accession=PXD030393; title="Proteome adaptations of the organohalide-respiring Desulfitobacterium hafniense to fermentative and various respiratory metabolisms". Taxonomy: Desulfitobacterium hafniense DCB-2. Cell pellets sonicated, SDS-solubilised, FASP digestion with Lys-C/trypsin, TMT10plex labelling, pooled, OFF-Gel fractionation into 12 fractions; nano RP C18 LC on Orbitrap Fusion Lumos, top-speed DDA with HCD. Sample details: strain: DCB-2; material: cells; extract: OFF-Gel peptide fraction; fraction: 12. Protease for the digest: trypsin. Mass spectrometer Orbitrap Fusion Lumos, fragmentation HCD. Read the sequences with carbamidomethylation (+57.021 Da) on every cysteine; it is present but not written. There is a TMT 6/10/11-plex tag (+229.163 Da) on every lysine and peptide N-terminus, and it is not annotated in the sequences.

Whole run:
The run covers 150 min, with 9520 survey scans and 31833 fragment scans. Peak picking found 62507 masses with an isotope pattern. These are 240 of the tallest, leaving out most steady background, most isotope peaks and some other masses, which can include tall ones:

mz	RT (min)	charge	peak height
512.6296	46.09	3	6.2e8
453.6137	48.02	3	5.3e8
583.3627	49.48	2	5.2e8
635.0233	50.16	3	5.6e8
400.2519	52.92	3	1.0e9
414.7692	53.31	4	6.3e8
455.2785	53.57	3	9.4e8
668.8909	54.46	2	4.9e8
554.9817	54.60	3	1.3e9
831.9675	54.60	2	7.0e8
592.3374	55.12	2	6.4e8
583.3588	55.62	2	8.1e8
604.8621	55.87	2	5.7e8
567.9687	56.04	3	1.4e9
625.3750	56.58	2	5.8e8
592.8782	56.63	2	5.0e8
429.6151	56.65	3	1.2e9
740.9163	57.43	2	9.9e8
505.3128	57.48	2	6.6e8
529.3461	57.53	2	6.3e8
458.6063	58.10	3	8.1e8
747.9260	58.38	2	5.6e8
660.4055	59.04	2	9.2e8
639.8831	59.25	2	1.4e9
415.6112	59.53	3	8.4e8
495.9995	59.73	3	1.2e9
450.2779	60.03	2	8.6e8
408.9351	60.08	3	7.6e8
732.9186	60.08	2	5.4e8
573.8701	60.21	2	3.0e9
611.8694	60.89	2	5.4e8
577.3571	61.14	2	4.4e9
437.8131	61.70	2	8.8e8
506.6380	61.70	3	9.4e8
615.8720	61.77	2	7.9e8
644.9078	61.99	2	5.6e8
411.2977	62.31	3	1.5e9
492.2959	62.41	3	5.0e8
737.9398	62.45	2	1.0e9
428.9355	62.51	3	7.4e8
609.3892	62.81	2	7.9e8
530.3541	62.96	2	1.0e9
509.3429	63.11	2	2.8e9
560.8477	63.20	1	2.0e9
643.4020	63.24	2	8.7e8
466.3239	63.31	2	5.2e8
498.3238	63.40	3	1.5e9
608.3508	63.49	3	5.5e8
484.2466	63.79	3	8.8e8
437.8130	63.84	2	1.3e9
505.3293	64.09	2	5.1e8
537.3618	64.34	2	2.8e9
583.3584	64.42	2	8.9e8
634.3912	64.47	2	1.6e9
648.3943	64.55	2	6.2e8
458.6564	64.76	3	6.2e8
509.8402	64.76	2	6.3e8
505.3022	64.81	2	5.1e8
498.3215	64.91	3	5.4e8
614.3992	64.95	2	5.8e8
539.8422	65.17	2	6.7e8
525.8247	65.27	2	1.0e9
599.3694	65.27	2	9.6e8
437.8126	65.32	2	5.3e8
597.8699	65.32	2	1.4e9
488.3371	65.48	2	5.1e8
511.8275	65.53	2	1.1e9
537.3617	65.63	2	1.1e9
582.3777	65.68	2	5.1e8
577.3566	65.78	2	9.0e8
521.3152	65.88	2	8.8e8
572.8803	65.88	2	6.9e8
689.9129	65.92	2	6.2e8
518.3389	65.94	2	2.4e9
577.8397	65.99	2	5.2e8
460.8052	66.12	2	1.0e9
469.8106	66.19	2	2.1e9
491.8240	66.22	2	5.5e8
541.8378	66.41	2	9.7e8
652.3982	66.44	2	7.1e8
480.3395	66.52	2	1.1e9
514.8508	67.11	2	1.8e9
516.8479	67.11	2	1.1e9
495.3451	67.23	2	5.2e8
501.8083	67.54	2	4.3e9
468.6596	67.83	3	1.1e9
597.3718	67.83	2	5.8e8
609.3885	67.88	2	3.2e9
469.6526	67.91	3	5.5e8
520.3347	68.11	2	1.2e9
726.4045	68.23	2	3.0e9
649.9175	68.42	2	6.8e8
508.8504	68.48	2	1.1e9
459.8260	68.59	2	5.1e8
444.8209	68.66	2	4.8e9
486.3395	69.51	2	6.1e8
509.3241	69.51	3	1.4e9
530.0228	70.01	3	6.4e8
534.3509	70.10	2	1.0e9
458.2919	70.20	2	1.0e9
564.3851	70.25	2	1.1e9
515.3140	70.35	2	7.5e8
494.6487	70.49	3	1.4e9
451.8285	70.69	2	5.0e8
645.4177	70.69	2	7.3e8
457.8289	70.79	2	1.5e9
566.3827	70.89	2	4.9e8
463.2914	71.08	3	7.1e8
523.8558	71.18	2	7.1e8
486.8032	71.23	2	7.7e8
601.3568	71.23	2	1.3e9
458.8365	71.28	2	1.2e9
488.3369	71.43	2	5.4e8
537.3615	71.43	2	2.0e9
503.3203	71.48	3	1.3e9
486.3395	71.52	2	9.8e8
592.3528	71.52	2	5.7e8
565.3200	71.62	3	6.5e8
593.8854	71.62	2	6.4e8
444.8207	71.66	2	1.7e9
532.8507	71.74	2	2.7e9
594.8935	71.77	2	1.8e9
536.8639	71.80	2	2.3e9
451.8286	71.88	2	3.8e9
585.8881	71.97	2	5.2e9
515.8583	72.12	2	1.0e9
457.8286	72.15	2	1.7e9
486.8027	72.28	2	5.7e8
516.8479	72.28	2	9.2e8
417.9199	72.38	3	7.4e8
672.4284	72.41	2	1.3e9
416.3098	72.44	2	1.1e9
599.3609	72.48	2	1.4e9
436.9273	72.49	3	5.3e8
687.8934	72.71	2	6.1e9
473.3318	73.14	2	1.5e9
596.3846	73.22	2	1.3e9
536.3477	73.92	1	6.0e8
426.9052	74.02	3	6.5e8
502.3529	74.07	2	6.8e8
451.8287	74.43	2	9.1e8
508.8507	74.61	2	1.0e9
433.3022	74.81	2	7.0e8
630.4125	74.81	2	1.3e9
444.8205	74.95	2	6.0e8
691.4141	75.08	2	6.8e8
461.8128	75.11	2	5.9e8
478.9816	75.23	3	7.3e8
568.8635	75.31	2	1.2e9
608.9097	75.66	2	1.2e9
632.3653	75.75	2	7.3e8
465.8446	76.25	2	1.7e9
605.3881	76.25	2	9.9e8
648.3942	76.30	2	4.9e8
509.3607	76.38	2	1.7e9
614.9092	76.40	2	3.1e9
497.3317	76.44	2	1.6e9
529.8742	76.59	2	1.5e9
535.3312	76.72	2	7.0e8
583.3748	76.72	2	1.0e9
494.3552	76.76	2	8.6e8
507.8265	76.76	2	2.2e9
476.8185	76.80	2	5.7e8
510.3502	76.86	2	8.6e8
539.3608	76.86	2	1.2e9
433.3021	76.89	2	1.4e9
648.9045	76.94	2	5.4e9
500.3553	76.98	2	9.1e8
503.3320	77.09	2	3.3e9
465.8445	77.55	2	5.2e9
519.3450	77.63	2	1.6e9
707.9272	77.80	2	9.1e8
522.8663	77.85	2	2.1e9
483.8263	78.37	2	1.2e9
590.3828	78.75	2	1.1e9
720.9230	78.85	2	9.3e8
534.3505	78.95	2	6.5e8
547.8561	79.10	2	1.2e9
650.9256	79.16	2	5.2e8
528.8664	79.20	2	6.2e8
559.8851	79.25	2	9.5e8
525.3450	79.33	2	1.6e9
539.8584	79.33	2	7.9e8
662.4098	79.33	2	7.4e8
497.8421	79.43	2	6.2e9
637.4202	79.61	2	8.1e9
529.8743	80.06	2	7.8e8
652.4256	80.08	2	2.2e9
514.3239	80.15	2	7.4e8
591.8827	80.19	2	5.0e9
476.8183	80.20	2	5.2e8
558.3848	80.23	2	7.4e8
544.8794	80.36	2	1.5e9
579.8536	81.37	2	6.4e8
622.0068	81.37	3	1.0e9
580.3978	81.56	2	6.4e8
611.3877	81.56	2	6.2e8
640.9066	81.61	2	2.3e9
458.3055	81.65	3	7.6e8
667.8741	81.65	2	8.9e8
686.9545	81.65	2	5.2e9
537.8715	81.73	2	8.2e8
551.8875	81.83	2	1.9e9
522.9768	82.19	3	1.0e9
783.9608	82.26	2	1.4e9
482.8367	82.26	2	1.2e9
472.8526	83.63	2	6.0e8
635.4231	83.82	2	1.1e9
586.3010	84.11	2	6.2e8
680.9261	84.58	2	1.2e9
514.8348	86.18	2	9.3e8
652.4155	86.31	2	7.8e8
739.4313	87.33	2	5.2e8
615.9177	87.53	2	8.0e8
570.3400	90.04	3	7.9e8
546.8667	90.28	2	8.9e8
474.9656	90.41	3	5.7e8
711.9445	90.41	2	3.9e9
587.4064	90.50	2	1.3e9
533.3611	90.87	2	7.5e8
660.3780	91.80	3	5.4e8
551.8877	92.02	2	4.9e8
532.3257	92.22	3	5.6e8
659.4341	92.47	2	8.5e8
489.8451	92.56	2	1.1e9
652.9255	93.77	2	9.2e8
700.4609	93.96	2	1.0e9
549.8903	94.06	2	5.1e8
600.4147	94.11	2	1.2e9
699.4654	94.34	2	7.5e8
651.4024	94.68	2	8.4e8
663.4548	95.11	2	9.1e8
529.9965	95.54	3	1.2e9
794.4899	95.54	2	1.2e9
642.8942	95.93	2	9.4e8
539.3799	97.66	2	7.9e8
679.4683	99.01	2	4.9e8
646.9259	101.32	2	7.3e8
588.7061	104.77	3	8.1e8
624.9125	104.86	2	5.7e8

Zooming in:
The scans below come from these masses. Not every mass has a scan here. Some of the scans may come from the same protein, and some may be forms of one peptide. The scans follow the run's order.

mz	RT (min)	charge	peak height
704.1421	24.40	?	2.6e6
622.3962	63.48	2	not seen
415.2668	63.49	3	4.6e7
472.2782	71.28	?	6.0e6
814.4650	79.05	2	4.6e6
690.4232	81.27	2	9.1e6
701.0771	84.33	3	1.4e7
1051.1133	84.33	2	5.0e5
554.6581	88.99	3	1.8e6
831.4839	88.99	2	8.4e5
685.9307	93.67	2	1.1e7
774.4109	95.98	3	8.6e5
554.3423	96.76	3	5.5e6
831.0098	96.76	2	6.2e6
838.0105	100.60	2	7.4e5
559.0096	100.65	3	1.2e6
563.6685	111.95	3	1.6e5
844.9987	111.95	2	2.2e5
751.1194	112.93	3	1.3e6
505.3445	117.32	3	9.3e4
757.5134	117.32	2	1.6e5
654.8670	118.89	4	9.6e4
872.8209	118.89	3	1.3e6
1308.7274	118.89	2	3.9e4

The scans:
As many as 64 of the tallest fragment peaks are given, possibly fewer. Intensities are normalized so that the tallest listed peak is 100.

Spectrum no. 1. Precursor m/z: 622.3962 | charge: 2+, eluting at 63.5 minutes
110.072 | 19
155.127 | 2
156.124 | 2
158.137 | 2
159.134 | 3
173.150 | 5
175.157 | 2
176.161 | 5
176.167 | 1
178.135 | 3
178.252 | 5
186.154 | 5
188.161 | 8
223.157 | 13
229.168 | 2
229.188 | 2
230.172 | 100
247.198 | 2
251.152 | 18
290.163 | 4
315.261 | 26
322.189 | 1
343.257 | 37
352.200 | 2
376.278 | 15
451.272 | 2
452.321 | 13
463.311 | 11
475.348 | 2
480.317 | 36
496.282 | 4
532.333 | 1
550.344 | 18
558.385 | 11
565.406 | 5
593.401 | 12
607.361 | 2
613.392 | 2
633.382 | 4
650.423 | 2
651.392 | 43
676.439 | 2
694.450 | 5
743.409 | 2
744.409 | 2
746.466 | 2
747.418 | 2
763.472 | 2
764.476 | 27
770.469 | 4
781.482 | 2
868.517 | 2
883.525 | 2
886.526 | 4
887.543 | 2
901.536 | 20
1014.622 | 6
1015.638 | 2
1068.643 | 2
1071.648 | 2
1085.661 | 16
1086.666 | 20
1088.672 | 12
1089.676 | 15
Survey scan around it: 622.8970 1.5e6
Best match: LHLTSSK
Est. probability: 99%
Assigned peaks: 230.172 [tag ion]; 651.392 [y4]; 343.257 [b1]; 480.317 [b2]; 764.476 [y5]; 315.261 [a1]; 901.536 [y6]; 110.072 [immonium H]; 251.152 [HL internal]; 550.344 [y3]; 376.278 [y1]; 223.157 [HL-CO internal]; 452.321 [a2]; 593.401 [b3]; 463.311 [y2]; 694.450 [b4]; 565.406 [a3]; 633.382 [y4-H2O]; 883.525 [y6-H2O]; 781.482 [b5]; 746.466 [y5-H2O]; 676.439 [b4-H2O]; 451.272 [y6^2]; 763.472 [b5-H2O]; 868.517 [b6]; 613.392 [prec-H2O^2]; 352.200 [HLT internal]; 532.333 [y3-H2O]

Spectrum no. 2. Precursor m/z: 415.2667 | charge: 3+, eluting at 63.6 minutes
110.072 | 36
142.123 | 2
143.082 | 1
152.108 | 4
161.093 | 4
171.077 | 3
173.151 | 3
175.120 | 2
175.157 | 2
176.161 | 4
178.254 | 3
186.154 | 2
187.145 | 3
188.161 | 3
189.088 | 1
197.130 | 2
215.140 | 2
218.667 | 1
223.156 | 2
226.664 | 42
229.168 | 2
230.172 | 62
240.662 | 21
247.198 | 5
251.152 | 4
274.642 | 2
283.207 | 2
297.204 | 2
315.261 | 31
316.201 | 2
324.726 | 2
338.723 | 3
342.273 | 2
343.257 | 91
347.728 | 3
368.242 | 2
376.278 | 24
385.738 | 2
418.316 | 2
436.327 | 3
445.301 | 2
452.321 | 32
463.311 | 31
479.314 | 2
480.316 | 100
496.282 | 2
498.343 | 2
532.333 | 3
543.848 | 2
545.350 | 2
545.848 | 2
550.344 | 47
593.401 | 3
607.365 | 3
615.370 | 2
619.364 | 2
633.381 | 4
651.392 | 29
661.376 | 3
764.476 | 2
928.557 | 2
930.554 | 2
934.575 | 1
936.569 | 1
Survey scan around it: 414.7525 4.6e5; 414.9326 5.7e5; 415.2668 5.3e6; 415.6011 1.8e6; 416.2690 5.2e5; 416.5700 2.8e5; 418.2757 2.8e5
The same neutral mass as scan 1, in a different charge state and at about the same time. Shared peaks include that scan's b1, b2, b3, y1, y2, y3, y4 and y5.
Best match: LHLTSSK
Est. probability: 99%
Assigned peaks: 480.316 [b2]; 343.257 [b1]; 230.172 [tag ion]; 550.344 [y3]; 110.072 [immonium H]; 452.321 [a2]; 315.261 [a1]; 463.311 [y2]; 651.392 [y4]; 376.278 [y1]; 240.662 [b2^2]; 633.381 [y4-H2O]; 251.152 [HL internal]; 161.093 [TS-CO internal]; 593.401 [b3]; 532.333 [y3-H2O]; 187.145 [LT-CO internal]; 338.723 [b4-H2O^2]; 171.077 [TS-H2O internal]; 347.728 [b4^2]; 764.476 [y5]; 197.130 [LT-H2O internal]; 297.204 [b3^2]; 215.140 [LT internal]; 223.156 [y2-H2O^2]; 445.301 [y2-H2O]; 189.088 [TS internal]

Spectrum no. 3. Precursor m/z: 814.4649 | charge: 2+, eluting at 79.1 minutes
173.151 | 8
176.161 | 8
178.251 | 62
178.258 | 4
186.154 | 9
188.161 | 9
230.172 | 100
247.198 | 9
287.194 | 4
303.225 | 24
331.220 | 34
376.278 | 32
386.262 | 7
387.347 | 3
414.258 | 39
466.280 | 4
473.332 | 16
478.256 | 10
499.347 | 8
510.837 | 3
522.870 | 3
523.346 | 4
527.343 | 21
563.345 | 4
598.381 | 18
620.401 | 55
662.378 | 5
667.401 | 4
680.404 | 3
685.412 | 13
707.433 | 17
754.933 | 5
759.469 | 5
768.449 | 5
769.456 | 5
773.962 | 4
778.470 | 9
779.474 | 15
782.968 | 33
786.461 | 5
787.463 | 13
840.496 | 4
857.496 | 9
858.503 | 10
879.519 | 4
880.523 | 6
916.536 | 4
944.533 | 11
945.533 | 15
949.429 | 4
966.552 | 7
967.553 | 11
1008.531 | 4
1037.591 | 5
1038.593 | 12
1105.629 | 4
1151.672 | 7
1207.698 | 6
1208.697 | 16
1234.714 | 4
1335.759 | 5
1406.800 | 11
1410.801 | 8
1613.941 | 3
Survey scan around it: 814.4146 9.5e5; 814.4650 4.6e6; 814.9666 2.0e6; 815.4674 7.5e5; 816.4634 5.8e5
Best match: TM[Oxidation]IASTASPFK
Est. probability: 99%
Assigned peaks: 230.172 [tag ion]; 620.401 [y3]; 414.258 [b2-CH4SO]; 331.220 [b1]; 376.278 [y1]; 303.225 [a1]; 527.343 [b3-CH4SO]; 598.381 [b4-CH4SO]; 707.433 [y4]; 685.412 [b5-CH4SO]; 944.533 [b8-CH4SO]; 478.256 [b2]; 858.503 [b7-CH4SO isotope]; 778.470 [y5]; 857.496 [b7-CH4SO]; 966.552 [y7]; 1037.591 [y8]; 786.461 [b6-CH4SO]; 662.378 [b4]; 563.345 [a3]; 879.519 [y6]; 1008.531 [b8]; 523.346 [y2]

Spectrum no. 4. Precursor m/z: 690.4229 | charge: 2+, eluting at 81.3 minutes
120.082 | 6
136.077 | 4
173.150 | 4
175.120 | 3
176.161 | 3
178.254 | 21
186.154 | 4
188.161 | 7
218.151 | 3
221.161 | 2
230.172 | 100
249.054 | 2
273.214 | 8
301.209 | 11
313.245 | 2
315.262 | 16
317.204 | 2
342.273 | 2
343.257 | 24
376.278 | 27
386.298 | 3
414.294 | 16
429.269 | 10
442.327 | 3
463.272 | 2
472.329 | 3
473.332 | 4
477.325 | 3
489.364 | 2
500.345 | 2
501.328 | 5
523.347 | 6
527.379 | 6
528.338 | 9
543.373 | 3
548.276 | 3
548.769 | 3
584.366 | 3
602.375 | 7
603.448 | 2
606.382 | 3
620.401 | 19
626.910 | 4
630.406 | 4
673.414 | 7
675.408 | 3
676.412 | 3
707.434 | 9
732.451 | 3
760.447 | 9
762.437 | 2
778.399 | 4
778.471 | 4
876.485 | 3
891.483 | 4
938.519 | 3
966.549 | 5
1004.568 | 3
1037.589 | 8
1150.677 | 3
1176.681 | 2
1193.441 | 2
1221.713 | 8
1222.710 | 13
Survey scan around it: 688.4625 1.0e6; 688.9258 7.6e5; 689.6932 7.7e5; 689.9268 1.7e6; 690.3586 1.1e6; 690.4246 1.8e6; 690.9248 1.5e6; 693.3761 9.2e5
Relative to scan 3, this peptide measures about 248.08 Da lighter. The peaks in common include that scan's y1, y2, y3, y4, y5, y7 and y8. Moved by the same mass: scan 3's b4 to 414.294 (b2 here), b8 to 760.447 (b6 here).
Best match: IASTASPFK
Est. probability: 99%
Assigned peaks: 230.172 [tag ion]; 376.278 [y1]; 343.257 [b1]; 620.401 [y3]; 315.262 [a1]; 414.294 [b2]; 707.434 [y4]; 760.447 [b6]; 1037.589 [y8]; 602.375 [b4]; 673.414 [b5]; 523.347 [y2]; 120.082 [immonium F]; 501.328 [b3]; 966.549 [y7]; 473.332 [a3]; 778.471 [y5]; 386.298 [a2]; 584.366 [b4-H2O]; 1004.568 [b8]; 732.451 [a6]

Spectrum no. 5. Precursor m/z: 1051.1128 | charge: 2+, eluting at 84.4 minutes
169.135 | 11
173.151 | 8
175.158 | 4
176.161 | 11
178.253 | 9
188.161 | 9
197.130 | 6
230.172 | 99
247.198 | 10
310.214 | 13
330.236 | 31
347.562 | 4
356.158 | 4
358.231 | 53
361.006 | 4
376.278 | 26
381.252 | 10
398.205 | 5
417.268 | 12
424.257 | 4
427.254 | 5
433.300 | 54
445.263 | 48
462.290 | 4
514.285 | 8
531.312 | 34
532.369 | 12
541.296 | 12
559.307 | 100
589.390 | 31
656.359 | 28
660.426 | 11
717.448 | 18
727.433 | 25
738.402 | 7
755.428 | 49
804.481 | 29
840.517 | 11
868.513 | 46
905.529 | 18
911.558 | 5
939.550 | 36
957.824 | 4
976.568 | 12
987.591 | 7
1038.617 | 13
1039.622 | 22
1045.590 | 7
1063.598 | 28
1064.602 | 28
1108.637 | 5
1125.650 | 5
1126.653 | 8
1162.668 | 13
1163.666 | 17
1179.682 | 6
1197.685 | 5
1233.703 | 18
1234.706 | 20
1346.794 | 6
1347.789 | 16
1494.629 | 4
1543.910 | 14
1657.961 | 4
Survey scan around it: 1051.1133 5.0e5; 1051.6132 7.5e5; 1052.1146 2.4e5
Best match: QSNPVLAVSATSGAGVGK
Est. probability: 99%
Assigned peaks: 559.307 [b3]; 230.172 [tag ion]; 433.300 [y2]; 358.231 [b1]; 755.428 [b5]; 445.263 [b2]; 868.513 [b6]; 939.550 [b7]; 531.312 [a3]; 589.390 [y4]; 330.236 [a1]; 804.481 [y7]; 1064.602 [y10 isotope]; 1063.598 [y10]; 656.359 [b4]; 376.278 [y1]; 727.433 [a5]; 1234.706 [y12 isotope]; 717.448 [y6]; 1233.703 [y12]; 905.529 [y8]; 1163.666 [y11 isotope]; 1038.617 [b8]; 310.214 [PVL internal]; 1162.668 [y11]; 532.369 [y3]; 417.268 [a2]; 541.296 [b3-H2O]; 976.568 [y9]; 660.426 [y5]; 840.517 [a6]; 169.135 [PV-CO internal]; 381.252 [PVLA internal]; 738.402 [b5-NH3]; 1045.590 [y10-H2O]; 197.130 [PV internal]; 1346.794 [y13]; 427.254 [b2-H2O]; 1125.650 [b9]; 398.205 [SNPV internal]; 911.558 [a7]; 424.257 [NPVL internal]

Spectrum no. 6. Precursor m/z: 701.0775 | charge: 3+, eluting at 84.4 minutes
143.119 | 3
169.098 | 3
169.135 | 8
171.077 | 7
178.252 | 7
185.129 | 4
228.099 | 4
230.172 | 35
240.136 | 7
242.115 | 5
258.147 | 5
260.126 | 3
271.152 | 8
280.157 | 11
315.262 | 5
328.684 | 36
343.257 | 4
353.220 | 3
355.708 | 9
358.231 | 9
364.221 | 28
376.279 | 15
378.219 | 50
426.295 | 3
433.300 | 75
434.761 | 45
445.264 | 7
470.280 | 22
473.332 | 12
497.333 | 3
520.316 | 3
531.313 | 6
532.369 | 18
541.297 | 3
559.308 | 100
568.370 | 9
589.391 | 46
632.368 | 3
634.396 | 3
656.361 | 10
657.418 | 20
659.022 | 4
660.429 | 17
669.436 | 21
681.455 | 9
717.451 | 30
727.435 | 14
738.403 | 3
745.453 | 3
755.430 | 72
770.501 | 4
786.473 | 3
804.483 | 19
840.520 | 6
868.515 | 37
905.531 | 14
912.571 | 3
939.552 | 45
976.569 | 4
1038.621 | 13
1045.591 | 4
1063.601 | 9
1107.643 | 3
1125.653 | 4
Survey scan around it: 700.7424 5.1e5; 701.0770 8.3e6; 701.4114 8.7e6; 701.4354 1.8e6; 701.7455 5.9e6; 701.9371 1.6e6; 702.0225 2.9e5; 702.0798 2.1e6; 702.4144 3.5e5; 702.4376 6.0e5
Same neutral mass as scan 5, at another charge and at about the same time. The peaks in common include scan 5's y3, y4, y5, y6, y7, y8, y9 and y10.
Best match: QSNPVLAVSATSGAGVGK
Est. probability: 99%
Assigned peaks: 559.308 [b3]; 433.300 [y2]; 755.430 [b5]; 589.391 [y4]; 939.552 [b7]; 868.515 [b6]; 230.172 [tag ion]; 717.451 [y6]; 804.483 [y7]; 532.369 [y3]; 660.429 [y5]; 376.279 [y1]; 727.435 [a5]; 905.531 [y8]; 1038.621 [b8]; 656.361 [b4]; 1063.601 [y10]; 358.231 [b1]; 240.136 [AVS-H2O internal]; 445.264 [b2]; 531.313 [a3]; 840.520 [a6]; 242.115 [SAT-H2O internal]; 258.147 [AVS internal]; 1125.653 [b9]; 976.569 [y9]; 185.129 [LA internal]; 1045.591 [y10-H2O]; 541.297 [b3-H2O]; 1107.643 [b9-H2O]; 260.126 [SAT internal]; 786.473 [y7-H2O]; 738.403 [b5-NH3]
Further peaks fit a co-eluting peptide: LM[Oxidation]AALPSPK, charge 2, m/z 701.44; its peaks: 473.332 [y2]; 632.368 [b4]; 657.418 [y4]; 745.453 [b5]; 770.501 [y5]

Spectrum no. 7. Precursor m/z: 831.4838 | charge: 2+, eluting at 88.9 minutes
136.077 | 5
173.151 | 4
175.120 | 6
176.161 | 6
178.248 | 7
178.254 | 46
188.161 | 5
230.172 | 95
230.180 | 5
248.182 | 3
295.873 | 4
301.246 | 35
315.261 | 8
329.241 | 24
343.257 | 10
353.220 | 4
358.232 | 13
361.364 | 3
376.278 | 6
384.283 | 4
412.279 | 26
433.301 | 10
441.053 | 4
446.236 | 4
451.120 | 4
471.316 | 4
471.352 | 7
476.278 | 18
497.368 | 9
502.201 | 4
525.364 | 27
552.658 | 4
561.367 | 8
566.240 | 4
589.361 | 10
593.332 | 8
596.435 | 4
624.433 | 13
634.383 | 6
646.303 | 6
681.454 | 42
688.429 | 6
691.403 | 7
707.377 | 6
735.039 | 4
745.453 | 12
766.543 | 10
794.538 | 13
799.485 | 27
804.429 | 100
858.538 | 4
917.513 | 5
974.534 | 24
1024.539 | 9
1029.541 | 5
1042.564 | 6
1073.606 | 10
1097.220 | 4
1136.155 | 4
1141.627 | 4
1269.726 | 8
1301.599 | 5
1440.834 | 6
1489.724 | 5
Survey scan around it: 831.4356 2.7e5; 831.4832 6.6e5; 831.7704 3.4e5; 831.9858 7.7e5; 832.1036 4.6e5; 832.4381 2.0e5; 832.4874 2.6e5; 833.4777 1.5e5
Best match: VM[Oxidation]IVGIPNCGK
Est. probability: 99%
Assigned peaks: 804.429 [y5]; 230.172 [tag ion]; 681.454 [b5-CH4SO]; 301.246 [a1]; 799.485 [prec-CH4SO^2]; 525.364 [b3-CH4SO]; 412.279 [b2-CH4SO]; 329.241 [b1]; 974.534 [y7]; 476.278 [b2]; 624.433 [b4-CH4SO]; 794.538 [b6-CH4SO]; 745.453 [b5]; 433.301 [y2]; 1073.606 [y8]; 589.361 [b3]; 1269.726 [y10-CH4SO]; 561.367 [a3]; 593.332 [y3]; 707.377 [y4]; 688.429 [b4]; 376.278 [y1]; 917.513 [y6]; 858.538 [b6]

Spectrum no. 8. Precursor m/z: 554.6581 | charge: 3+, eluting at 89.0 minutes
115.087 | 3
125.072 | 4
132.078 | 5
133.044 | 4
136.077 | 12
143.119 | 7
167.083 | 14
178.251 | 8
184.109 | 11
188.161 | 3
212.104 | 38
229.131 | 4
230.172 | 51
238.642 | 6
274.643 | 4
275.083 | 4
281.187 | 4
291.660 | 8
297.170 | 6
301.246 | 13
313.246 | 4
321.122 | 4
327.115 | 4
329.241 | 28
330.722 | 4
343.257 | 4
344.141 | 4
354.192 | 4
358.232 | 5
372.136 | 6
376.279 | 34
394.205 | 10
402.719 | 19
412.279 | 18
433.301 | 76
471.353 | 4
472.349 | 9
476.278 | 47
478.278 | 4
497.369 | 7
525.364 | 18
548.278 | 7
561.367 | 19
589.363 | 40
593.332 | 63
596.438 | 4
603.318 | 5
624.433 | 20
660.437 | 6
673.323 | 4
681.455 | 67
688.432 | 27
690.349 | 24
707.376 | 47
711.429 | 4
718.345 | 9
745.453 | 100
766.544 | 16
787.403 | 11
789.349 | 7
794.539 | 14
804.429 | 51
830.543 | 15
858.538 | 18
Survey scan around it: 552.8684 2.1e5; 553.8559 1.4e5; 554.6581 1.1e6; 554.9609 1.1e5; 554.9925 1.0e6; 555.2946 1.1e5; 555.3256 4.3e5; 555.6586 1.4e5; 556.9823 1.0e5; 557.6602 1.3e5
The same neutral mass as scan 7, at another charge and at about the same time. Shared peaks include that scan's b4, b5, b6, y1, y2, y3, y4 and y5.
Best match: VM[Oxidation]IVGIPNCGK
Est. probability: 99%
Assigned peaks: 745.453 [b5]; 433.301 [y2]; 681.455 [b5-CH4SO]; 593.332 [y3]; 230.172 [tag ion]; 804.429 [y5]; 707.376 [y4]; 476.278 [b2]; 589.363 [b3]; 212.104 [PN internal]; 376.279 [y1]; 329.241 [b1]; 688.432 [b4]; 690.349 [y4-NH3]; 624.433 [b4-CH4SO]; 561.367 [a3]; 402.719 [y5^2]; 412.279 [b2-CH4SO]; 858.538 [b6]; 525.364 [b3-CH4SO]; 830.543 [a6]; 794.539 [b6-CH4SO]; 301.246 [a1]; 787.403 [y5-NH3]; 184.109 [PN-CO internal]; 394.205 [y5-NH3^2]; 297.170 [y3^2]; 372.136 [PNC internal]; 660.437 [a4]; 354.192 [y4^2]; 275.083 [NC internal]; 133.044 [immonium C(cam)]

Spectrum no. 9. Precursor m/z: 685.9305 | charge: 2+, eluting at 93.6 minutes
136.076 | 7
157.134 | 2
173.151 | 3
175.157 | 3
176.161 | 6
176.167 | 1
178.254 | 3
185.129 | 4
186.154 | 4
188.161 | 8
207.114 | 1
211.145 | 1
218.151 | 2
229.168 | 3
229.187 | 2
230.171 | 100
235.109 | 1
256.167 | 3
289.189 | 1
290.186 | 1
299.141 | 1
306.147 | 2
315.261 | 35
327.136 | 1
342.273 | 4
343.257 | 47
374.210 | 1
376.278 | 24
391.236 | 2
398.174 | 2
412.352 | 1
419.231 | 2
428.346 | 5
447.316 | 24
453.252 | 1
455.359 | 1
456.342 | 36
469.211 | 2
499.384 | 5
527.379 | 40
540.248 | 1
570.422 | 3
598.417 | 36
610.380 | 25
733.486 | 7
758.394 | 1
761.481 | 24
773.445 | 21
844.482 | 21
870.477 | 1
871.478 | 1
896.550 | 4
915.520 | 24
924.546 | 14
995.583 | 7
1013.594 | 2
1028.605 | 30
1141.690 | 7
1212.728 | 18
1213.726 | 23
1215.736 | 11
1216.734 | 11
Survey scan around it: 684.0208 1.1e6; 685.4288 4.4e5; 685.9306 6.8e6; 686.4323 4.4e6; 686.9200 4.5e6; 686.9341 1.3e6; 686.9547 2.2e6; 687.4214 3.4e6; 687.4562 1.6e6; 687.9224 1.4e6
Best match: ILAAYYAK
Est. probability: 99%
Assigned peaks: 230.171 [tag ion]; 343.257 [b1]; 527.379 [b3]; 456.342 [b2]; 598.417 [b4]; 315.261 [a1]; 1028.605 [y7]; 610.380 [y3]; 376.278 [y1]; 761.481 [b5]; 915.520 [y6]; 447.316 [y2]; 773.445 [y4]; 844.482 [y5]; 924.546 [b6]; 733.486 [a5]; 136.076 [immonium Y]; 995.583 [b7]; 428.346 [a2]; 499.384 [a3]; 185.129 [LA internal]; 896.550 [a6]; 256.167 [LAA internal]; 570.422 [a4]; 306.147 [AAY internal]; 157.134 [LA-CO internal]; 398.174 [AYY internal]; 419.231 [LAAY internal]; 469.211 [AAYY internal]; 299.141 [YY-CO internal]; 207.114 [AY-CO internal]; 327.136 [YY internal]; 235.109 [AY internal]

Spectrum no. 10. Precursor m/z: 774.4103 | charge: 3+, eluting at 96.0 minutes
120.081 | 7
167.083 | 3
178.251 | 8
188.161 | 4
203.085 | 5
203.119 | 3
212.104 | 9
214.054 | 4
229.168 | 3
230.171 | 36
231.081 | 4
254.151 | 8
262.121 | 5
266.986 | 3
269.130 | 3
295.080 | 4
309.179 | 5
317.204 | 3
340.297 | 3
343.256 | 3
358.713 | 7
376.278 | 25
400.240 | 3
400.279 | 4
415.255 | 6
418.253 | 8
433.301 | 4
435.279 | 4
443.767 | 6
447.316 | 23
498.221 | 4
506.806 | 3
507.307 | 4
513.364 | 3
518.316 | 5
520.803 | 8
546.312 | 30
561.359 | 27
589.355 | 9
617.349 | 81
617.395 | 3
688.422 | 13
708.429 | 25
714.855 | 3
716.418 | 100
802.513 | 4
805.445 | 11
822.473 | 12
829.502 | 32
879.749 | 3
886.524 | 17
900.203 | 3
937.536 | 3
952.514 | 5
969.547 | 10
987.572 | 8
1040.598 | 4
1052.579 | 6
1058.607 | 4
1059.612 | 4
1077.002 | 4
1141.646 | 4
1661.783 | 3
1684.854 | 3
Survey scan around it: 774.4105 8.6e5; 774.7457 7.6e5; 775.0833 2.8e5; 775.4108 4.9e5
Best match: STQAVIGTAM[Oxidation]M[Oxidation]FNFNAK
Est. probability: 99%
Assigned peaks: 716.418 [b5]; 617.349 [b4]; 230.171 [tag ion]; 829.502 [b6]; 546.312 [b3]; 561.359 [y3]; 708.429 [y4]; 376.278 [y1]; 447.316 [y2]; 886.524 [b7]; 688.422 [a5]; 822.473 [y5]; 805.445 [y5-NH3]; 969.547 [y6]; 589.355 [a4]; 987.572 [b8]; 418.253 [b2]; 120.081 [immonium F]; 1052.579 [y7-CH4SO]; 262.121 [FN internal]; 518.316 [a3]; 952.514 [y6-NH3]; 1059.612 [b9 isotope]; 1058.607 [b9]; 1040.598 [b9-H2O]; 295.080 [M[Oxidation]M[Oxidation] internal]; 1141.646 [b10-CH4SO]; 400.240 [b2-H2O]; 317.204 [b1]

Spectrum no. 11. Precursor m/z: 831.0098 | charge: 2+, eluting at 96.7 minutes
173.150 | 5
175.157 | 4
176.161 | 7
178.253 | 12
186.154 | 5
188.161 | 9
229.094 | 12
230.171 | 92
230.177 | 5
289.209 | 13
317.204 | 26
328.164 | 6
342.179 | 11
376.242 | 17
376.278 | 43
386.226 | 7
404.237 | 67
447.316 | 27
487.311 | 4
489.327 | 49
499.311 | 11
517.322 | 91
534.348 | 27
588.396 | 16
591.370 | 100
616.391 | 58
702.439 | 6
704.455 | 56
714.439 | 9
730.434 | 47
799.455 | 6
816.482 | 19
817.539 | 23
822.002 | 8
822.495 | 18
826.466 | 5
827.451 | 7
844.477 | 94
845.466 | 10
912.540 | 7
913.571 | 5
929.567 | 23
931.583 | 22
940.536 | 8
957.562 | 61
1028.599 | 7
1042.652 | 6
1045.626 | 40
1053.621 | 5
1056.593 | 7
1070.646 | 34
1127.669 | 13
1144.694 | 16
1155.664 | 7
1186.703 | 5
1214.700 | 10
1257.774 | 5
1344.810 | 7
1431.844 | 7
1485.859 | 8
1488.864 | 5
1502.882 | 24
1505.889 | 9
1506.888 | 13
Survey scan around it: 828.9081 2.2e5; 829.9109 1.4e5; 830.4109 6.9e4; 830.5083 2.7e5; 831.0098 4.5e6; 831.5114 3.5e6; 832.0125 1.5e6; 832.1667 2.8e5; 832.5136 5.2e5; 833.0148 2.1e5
Best match: SSLVNNLIGSAK
Est. probability: 99%
Assigned peaks: 591.370 [y4]; 844.477 [b6]; 230.171 [tag ion]; 517.322 [b3]; 404.237 [b2]; 957.562 [b7]; 616.391 [b4]; 704.455 [y5]; 489.327 [a3]; 730.434 [b5]; 376.278 [y1]; 1045.626 [y8]; 1070.646 [b8]; 447.316 [y2]; 534.348 [y3]; 317.204 [b1]; 817.539 [y6]; 929.567 [a7]; 931.583 [y7]; 816.482 [a6]; 822.495 [prec-NH3^2]; 376.242 [a2]; 588.396 [a4]; 1144.694 [y9]; 289.209 [a1]; 1127.669 [b9]; 229.094 [NN internal]; 499.311 [b3-H2O]; 342.179 [NNL internal]; 1214.700 [b10]; 822.002 [prec-H2O^2]; 940.536 [b7-NH3]; 386.226 [b2-H2O]; 1028.599 [y8-NH3]; 1344.810 [y11]; 827.451 [b6-NH3]; 702.439 [a5]; 1042.652 [a8]; 328.164 [VNN internal]; 1053.621 [b8-NH3]; 913.571 [y7-H2O]; 1186.703 [a10]; 1257.774 [y10]; 826.466 [b6-H2O]

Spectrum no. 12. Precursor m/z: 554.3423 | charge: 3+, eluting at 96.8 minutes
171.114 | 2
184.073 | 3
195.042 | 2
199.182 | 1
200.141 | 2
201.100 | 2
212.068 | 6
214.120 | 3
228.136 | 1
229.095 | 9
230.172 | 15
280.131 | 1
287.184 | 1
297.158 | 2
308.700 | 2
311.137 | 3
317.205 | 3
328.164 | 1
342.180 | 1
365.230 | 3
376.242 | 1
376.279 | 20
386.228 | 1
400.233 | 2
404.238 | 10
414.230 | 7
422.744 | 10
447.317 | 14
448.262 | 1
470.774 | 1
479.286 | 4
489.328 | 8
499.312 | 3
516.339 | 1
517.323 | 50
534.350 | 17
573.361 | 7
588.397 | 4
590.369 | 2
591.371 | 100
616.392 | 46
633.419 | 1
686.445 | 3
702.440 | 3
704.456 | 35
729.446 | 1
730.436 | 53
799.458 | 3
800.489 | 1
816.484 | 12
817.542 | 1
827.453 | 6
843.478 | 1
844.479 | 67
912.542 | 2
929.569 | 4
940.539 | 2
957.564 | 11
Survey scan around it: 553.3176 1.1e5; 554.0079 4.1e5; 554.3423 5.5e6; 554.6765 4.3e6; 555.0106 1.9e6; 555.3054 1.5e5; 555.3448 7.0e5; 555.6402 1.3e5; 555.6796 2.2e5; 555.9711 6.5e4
The same neutral mass as scan 11, at another charge and at about the same time. Recurring here: scan 11's b6, b7, y1, y2, y3, y4, y5 and y6.
Best match: SSLVNNLIGSAK
Est. probability: 99%
Assigned peaks: 591.371 [y4]; 844.479 [b6]; 730.436 [b5]; 517.323 [b3]; 616.392 [b4]; 704.456 [y5]; 376.279 [y1]; 534.350 [y3]; 230.172 [tag ion]; 447.317 [y2]; 816.484 [a6]; 957.564 [b7]; 404.238 [b2]; 229.095 [NN internal]; 489.328 [a3]; 573.361 [y4-H2O]; 827.453 [b6-NH3]; 929.569 [a7]; 588.397 [a4]; 702.440 [a5]; 214.120 [VN internal]; 686.445 [y5-H2O]; 499.312 [b3-H2O]; 317.205 [b1]; 200.141 [NL-CO internal]; 171.114 [IG internal]; 940.539 [b7-NH3]; 201.100 [NN-CO internal]; 376.242 [a2]; 516.339 [y3-H2O]; 342.180 [NNL internal]; 287.184 [y4-H2O^2]; 817.542 [y6]; 328.164 [VNN internal]; 386.228 [b2-H2O]; 228.136 [NL internal]

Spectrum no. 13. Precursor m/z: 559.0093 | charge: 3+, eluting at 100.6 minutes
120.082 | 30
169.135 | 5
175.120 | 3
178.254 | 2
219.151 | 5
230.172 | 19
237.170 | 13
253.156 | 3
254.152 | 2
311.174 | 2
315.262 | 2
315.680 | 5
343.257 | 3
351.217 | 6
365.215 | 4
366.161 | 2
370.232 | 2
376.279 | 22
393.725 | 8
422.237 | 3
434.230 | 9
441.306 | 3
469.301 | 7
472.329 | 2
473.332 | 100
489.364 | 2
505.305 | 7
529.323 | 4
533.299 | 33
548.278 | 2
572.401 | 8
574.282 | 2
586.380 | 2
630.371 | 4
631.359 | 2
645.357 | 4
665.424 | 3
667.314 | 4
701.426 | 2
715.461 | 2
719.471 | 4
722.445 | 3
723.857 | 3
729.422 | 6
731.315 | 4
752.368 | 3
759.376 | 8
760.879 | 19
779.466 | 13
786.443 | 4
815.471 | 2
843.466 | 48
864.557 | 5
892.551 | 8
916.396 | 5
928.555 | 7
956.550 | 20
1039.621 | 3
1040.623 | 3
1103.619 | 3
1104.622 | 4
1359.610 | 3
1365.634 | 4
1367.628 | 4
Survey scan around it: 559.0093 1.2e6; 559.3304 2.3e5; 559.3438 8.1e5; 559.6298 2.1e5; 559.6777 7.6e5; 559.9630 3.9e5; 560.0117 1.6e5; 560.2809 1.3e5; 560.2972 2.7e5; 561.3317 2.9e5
Best match: GM[Oxidation]VPVGGLFVPK
Est. probability: 99%
Assigned peaks: 473.332 [y2]; 843.466 [b7]; 533.299 [b3]; 120.082 [immonium F]; 376.279 [y1]; 956.550 [b8]; 230.172 [tag ion]; 237.170 [y2^2]; 779.466 [b7-CH4SO]; 434.230 [b2]; 572.401 [y3]; 892.551 [b8-CH4SO]; 469.301 [b3-CH4SO]; 505.305 [a3]; 928.555 [a8]; 729.422 [b5]; 786.443 [b6]; 1104.622 [b9 isotope]; 719.471 [y4]; 1040.623 [b9-CH4SO isotope]; 1103.619 [b9]; 1039.621 [b9-CH4SO]; 665.424 [b5-CH4SO]; 722.445 [b6-CH4SO]; 701.426 [a5]; 370.232 [b2-CH4SO]; 311.174 [PVGG internal]; 815.471 [a7]; 254.152 [PVG internal]

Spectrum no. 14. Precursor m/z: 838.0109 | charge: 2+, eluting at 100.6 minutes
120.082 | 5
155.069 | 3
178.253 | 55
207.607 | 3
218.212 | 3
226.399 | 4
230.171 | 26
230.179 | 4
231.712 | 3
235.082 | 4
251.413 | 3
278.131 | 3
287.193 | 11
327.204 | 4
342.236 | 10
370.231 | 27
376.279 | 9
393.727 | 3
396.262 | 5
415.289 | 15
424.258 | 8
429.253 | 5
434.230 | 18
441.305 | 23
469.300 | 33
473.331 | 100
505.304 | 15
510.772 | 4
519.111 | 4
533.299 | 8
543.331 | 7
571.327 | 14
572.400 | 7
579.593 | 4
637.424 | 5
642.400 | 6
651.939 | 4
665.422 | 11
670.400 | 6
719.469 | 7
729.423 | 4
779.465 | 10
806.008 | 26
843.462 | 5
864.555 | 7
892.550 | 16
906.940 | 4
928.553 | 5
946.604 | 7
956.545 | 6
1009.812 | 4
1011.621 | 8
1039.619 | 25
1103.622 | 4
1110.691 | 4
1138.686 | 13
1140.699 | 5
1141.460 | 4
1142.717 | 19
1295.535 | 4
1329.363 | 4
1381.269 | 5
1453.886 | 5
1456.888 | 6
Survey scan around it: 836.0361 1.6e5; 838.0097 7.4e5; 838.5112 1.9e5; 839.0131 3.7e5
The same neutral mass as scan 13, at another charge and at about the same time. Recurring here: that scan's b5, b7, b8, b9, y1, y2, y3 and y4.
Best match: GM[Oxidation]VPVGGLFVPK
Est. probability: 99%
Assigned peaks: 473.331 [y2]; 469.300 [b3-CH4SO]; 370.231 [b2-CH4SO]; 806.008 [prec-CH4SO^2]; 230.171 [tag ion]; 1039.619 [b9-CH4SO]; 1142.717 [y9]; 434.230 [b2]; 892.550 [b8-CH4SO]; 505.304 [a3]; 571.327 [PVGGLF internal]; 1138.686 [b10-CH4SO]; 665.422 [b5-CH4SO]; 287.193 [b1]; 779.465 [b7-CH4SO]; 376.279 [y1]; 533.299 [b3]; 424.258 [PVGGL internal]; 572.400 [y3]; 719.469 [y4]; 946.604 [y7]; 956.545 [b8]; 120.082 [immonium F]; 928.553 [a8]; 843.462 [b7]; 729.423 [b5]; 327.204 [VGGL internal]; 1103.622 [b9]

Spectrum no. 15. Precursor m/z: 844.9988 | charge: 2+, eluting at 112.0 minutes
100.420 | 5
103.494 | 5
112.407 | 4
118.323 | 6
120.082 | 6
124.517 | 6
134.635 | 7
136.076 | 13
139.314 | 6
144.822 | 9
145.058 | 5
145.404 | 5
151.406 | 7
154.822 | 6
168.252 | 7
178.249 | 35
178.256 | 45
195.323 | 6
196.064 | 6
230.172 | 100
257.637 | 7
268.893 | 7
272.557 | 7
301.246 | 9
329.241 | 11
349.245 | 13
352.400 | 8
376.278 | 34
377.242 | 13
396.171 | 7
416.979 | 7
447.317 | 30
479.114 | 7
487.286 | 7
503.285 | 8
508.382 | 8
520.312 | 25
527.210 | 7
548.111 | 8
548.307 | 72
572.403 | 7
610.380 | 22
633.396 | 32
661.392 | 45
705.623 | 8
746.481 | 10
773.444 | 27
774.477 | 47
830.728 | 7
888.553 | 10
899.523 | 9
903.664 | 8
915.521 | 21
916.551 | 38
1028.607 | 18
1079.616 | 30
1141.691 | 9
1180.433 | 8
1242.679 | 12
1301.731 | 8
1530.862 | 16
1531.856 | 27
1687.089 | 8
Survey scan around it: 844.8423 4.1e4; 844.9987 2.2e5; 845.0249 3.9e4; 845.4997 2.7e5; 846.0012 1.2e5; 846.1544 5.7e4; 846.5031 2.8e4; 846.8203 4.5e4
Compared with scan 9, this peptide measures about 318.14 Da heavier. Shared peaks include scan 9's y1, y2, y3, y4, y6 and y7. Moved by the same mass: that scan's b1 to 661.392 (b4 here), b2 to 774.477 (b5 here), b4 to 916.551 (b7 here), b5 to 1079.616 (b8 here), b6 to 1242.679 (b9 here).
Best match: FGNILAAYYAK
Est. probability: 99%
Assigned peaks: 230.172 [tag ion]; 548.307 [b3]; 774.477 [b5]; 661.392 [b4]; 916.551 [b7]; 376.278 [y1]; 633.396 [a4]; 1079.616 [b8]; 447.317 [y2]; 773.444 [y4]; 520.312 [a3]; 610.380 [y3]; 915.521 [y6]; 1028.607 [y7]; 136.076 [immonium Y]; 349.245 [a1]; 377.242 [b1]; 1242.679 [b9]; 888.553 [a7]; 746.481 [a5]; 1141.691 [y8]; 899.523 [b7-NH3]; 120.082 [immonium F]

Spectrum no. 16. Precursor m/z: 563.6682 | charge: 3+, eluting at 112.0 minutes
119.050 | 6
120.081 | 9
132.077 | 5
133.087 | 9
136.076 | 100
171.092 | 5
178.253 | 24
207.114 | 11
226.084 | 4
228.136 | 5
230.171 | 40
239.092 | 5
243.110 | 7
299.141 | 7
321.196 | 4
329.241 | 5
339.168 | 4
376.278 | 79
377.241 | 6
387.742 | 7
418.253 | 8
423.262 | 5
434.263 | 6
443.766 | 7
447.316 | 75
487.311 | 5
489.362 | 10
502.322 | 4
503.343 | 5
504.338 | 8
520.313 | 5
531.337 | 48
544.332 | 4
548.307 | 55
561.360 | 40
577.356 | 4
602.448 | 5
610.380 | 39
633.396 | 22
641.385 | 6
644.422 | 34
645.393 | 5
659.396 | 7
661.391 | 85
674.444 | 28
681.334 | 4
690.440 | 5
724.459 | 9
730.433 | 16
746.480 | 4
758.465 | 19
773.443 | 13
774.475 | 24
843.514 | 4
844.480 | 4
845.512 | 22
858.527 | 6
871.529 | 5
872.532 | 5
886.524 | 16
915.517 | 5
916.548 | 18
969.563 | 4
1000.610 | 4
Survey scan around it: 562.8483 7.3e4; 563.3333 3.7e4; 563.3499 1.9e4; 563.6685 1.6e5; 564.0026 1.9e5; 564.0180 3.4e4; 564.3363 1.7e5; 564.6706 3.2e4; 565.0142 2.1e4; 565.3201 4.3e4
The same neutral mass as scan 15, at another charge and at about the same time. The peaks in common include that scan's b4, b5, b7, y1, y2, y3, y4 and y6.
Best match: FGNILAAYYAK
Est. probability: 99%
Assigned peaks: 136.076 [immonium Y]; 661.391 [b4]; 376.278 [y1]; 447.316 [y2]; 548.307 [b3]; 230.171 [tag ion]; 610.380 [y3]; 774.475 [b5]; 845.512 [b6]; 633.396 [a4]; 916.548 [b7]; 773.443 [y4]; 120.081 [immonium F]; 377.241 [b1]; 434.263 [b2]; 915.517 [y6]; 228.136 [NI internal]; 520.313 [a3]; 844.480 [y5]; 746.480 [a5]

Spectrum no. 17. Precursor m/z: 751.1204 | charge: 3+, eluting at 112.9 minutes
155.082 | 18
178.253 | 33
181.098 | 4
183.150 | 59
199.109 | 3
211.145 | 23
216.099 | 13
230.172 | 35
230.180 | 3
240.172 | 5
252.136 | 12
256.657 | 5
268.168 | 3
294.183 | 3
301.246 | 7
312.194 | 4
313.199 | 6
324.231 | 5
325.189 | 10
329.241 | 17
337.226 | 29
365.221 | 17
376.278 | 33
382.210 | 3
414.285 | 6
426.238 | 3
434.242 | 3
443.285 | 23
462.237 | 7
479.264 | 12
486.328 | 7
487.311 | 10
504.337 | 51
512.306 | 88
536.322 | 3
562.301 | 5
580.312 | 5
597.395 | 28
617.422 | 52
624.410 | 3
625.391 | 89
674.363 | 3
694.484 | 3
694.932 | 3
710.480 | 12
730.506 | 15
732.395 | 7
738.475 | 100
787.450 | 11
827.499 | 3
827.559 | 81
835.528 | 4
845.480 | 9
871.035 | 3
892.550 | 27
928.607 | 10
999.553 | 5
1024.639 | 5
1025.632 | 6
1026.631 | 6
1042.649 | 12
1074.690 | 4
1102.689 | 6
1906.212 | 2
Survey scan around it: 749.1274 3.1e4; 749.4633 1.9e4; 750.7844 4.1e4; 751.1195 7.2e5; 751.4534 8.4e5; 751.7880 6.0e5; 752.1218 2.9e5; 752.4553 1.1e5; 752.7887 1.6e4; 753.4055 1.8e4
Best match: unidentified

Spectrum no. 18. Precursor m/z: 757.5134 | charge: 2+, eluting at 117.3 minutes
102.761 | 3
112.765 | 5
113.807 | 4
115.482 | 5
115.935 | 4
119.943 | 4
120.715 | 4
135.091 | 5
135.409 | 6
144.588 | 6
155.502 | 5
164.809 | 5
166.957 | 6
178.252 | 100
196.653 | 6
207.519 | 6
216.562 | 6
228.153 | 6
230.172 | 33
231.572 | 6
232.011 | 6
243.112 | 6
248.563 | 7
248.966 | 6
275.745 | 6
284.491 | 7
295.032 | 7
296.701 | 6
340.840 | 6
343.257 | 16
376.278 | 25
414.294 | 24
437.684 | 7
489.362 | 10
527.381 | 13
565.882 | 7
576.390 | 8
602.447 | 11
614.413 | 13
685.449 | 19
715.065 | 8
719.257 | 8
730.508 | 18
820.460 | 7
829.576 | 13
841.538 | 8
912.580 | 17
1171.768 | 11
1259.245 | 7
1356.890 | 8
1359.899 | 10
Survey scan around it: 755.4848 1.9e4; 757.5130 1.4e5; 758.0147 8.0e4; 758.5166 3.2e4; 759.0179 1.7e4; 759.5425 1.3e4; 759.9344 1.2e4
Best match: LALSAVGALIK
Est. probability: 99%
Assigned peaks: 230.172 [tag ion]; 376.278 [y1]; 414.294 [b2]; 685.449 [b5]; 730.508 [y5]; 912.580 [b8]; 343.257 [b1]; 614.413 [b4]; 829.576 [y6]; 527.381 [b3]; 1171.768 [y10]; 602.447 [y3]; 489.362 [y2]; 841.538 [b7]

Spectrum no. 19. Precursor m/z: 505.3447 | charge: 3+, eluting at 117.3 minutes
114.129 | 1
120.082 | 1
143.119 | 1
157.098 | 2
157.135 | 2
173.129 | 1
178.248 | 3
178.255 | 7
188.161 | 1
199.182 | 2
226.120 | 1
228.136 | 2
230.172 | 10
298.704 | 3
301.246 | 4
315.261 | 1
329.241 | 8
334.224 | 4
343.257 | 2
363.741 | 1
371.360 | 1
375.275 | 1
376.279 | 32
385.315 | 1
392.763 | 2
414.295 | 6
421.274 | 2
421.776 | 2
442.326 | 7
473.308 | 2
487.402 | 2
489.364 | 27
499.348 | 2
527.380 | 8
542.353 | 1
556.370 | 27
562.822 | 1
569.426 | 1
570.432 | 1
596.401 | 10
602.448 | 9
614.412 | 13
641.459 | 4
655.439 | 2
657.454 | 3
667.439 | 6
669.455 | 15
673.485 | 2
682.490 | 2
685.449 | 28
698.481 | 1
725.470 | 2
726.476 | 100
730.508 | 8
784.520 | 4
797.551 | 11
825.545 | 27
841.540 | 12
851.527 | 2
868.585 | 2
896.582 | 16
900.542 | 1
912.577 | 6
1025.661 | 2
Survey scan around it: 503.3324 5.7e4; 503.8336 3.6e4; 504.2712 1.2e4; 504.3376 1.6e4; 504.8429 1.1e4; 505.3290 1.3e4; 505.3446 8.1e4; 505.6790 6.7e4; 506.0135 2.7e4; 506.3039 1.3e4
Same neutral mass as scan 18, at another charge and at about the same time. Recurring here: that scan's b4, b5, b7, b8, y1, y2, y3 and y5.
Best match: LALSAVGALIK
Est. probability: 99%
Assigned peaks: 376.279 [y1]; 685.449 [b5]; 489.364 [y2]; 614.412 [b4]; 841.540 [b7]; 230.172 [tag ion]; 596.401 [b4-H2O]; 602.448 [y3]; 527.380 [b3]; 730.508 [y5]; 667.439 [b5-H2O]; 414.295 [b2]; 912.577 [b8]; 784.520 [b6]; 657.454 [a5]; 343.257 [b1]; 228.136 [AVG internal]; 673.485 [y4]; 1025.661 [b9]; 315.261 [a1]; 542.353 [y9-NH3^2]

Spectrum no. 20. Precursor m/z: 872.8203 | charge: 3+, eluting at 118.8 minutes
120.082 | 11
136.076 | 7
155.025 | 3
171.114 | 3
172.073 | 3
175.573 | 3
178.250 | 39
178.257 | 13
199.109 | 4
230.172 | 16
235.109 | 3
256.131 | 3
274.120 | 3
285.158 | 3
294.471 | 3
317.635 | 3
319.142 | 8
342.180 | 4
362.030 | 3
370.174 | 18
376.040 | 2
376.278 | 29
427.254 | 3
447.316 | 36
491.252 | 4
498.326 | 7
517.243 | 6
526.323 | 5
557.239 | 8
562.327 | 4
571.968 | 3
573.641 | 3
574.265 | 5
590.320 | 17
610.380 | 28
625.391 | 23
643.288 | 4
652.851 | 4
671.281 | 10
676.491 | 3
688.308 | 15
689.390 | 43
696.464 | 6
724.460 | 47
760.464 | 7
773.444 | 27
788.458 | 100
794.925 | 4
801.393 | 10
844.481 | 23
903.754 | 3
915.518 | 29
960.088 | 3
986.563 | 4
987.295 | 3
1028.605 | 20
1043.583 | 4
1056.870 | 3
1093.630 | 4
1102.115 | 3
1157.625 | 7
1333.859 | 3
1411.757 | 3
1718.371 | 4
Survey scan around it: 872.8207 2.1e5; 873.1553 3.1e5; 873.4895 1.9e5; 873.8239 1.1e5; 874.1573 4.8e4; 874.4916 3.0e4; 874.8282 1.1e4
Relative to scan 15, this peptide measures about 927.46 Da heavier. The peaks in common include that scan's y1, y2, y3, y4, y6 and y7.
Best match: M[Oxidation]NVVVPTGNFGNILAAYYAK
Est. probability: 99%
Assigned peaks: 788.458 [b5]; 724.460 [b5-CH4SO]; 689.390 [b4]; 447.316 [y2]; 376.278 [y1]; 915.518 [y6]; 610.380 [y3]; 773.444 [y4]; 844.481 [y5]; 625.391 [b4-CH4SO]; 1028.605 [y7]; 370.174 [PTGN internal]; 590.320 [b3]; 230.172 [tag ion]; 120.082 [immonium F]; 319.142 [GNF internal]; 760.464 [a5]; 136.076 [immonium Y]; 1157.625 [b9]; 517.243 [PTGNF internal]; 526.323 [b3-CH4SO]; 574.265 [PTGNFG internal]; 562.327 [a3]; 199.109 [PT internal]; 491.252 [b2]; 1043.583 [b8]; 1093.630 [b9-CH4SO]; 986.563 [b7]; 1411.757 [b12-CH4SO]; 285.158 [GNI internal]; 256.131 [PTG internal]; 427.254 [b2-CH4SO]; 172.073 [GN internal]; 171.114 [PT-CO internal]; 235.109 [AY internal]

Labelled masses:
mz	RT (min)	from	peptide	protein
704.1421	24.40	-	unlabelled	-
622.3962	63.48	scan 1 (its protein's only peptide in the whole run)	LHLTSSK	Cof-like hydrolase (B8FYX3) (rests on one peptide)
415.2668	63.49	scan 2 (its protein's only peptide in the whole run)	LHLTSSK	Cof-like hydrolase (B8FYX3) (rests on one peptide)
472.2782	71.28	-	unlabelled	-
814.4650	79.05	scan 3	TM[Oxidation]IASTASPFK	Threonine synthase (B8G015)
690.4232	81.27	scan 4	IASTASPFK	Threonine synthase (B8G015)
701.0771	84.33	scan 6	QSNPVLAVSATSGAGVGK	Ribosome biogenesis GTPase A (B8FRK9)
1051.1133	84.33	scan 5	QSNPVLAVSATSGAGVGK	Ribosome biogenesis GTPase A (B8FRK9)
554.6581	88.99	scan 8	VM[Oxidation]IVGIPNCGK	Ribosome biogenesis GTPase A (B8FRK9)
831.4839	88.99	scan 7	VM[Oxidation]IVGIPNCGK	Ribosome biogenesis GTPase A (B8FRK9)
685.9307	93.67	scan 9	ILAAYYAK	Threonine synthase (B8G015)
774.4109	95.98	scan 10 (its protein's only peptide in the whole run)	STQAVIGTAM[Oxidation]M[Oxidation]FNFNAK	GCN5-related N-acetyltransferase (B8FS21) (rests on one peptide)
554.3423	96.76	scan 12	SSLVNNLIGSAK	Ribosome biogenesis GTPase A (B8FRK9)
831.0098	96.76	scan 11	SSLVNNLIGSAK	Ribosome biogenesis GTPase A (B8FRK9)
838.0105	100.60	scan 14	GM[Oxidation]VPVGGLFVPK	Threonine synthase (B8G015)
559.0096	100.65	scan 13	GM[Oxidation]VPVGGLFVPK	Threonine synthase (B8G015)
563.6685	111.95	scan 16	FGNILAAYYAK	Threonine synthase (B8G015)
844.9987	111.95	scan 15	FGNILAAYYAK	Threonine synthase (B8G015)
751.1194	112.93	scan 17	unlabelled	-
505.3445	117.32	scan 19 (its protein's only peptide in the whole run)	LALSAVGALIK	Alpha-ribazole transporter (B8FSB7) (rests on one peptide)
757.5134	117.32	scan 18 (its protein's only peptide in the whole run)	LALSAVGALIK	Alpha-ribazole transporter (B8FSB7) (rests on one peptide)
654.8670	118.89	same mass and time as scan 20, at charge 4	M[Oxidation]NVVVPTGNFGNILAAYYAK	Threonine synthase (B8G015)
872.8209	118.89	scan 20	M[Oxidation]NVVVPTGNFGNILAAYYAK	Threonine synthase (B8G015)
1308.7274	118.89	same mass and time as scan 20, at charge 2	M[Oxidation]NVVVPTGNFGNILAAYYAK	Threonine synthase (B8G015)

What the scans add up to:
- Scans 3, 4, 9, 13, 14, 15, 16 and 20: 6 peptides of Threonine synthase (Dhaf_3053, B8G015). These scans cover residues 22-33, 256-275 and 416-426 of its 494 residues.
- Scans 5, 6, 7, 8, 11 and 12: 3 peptides of Ribosome biogenesis GTPase A (Dhaf_3753, B8FRK9). These scans cover residues 77-94 and 122-144 of its 276 residues.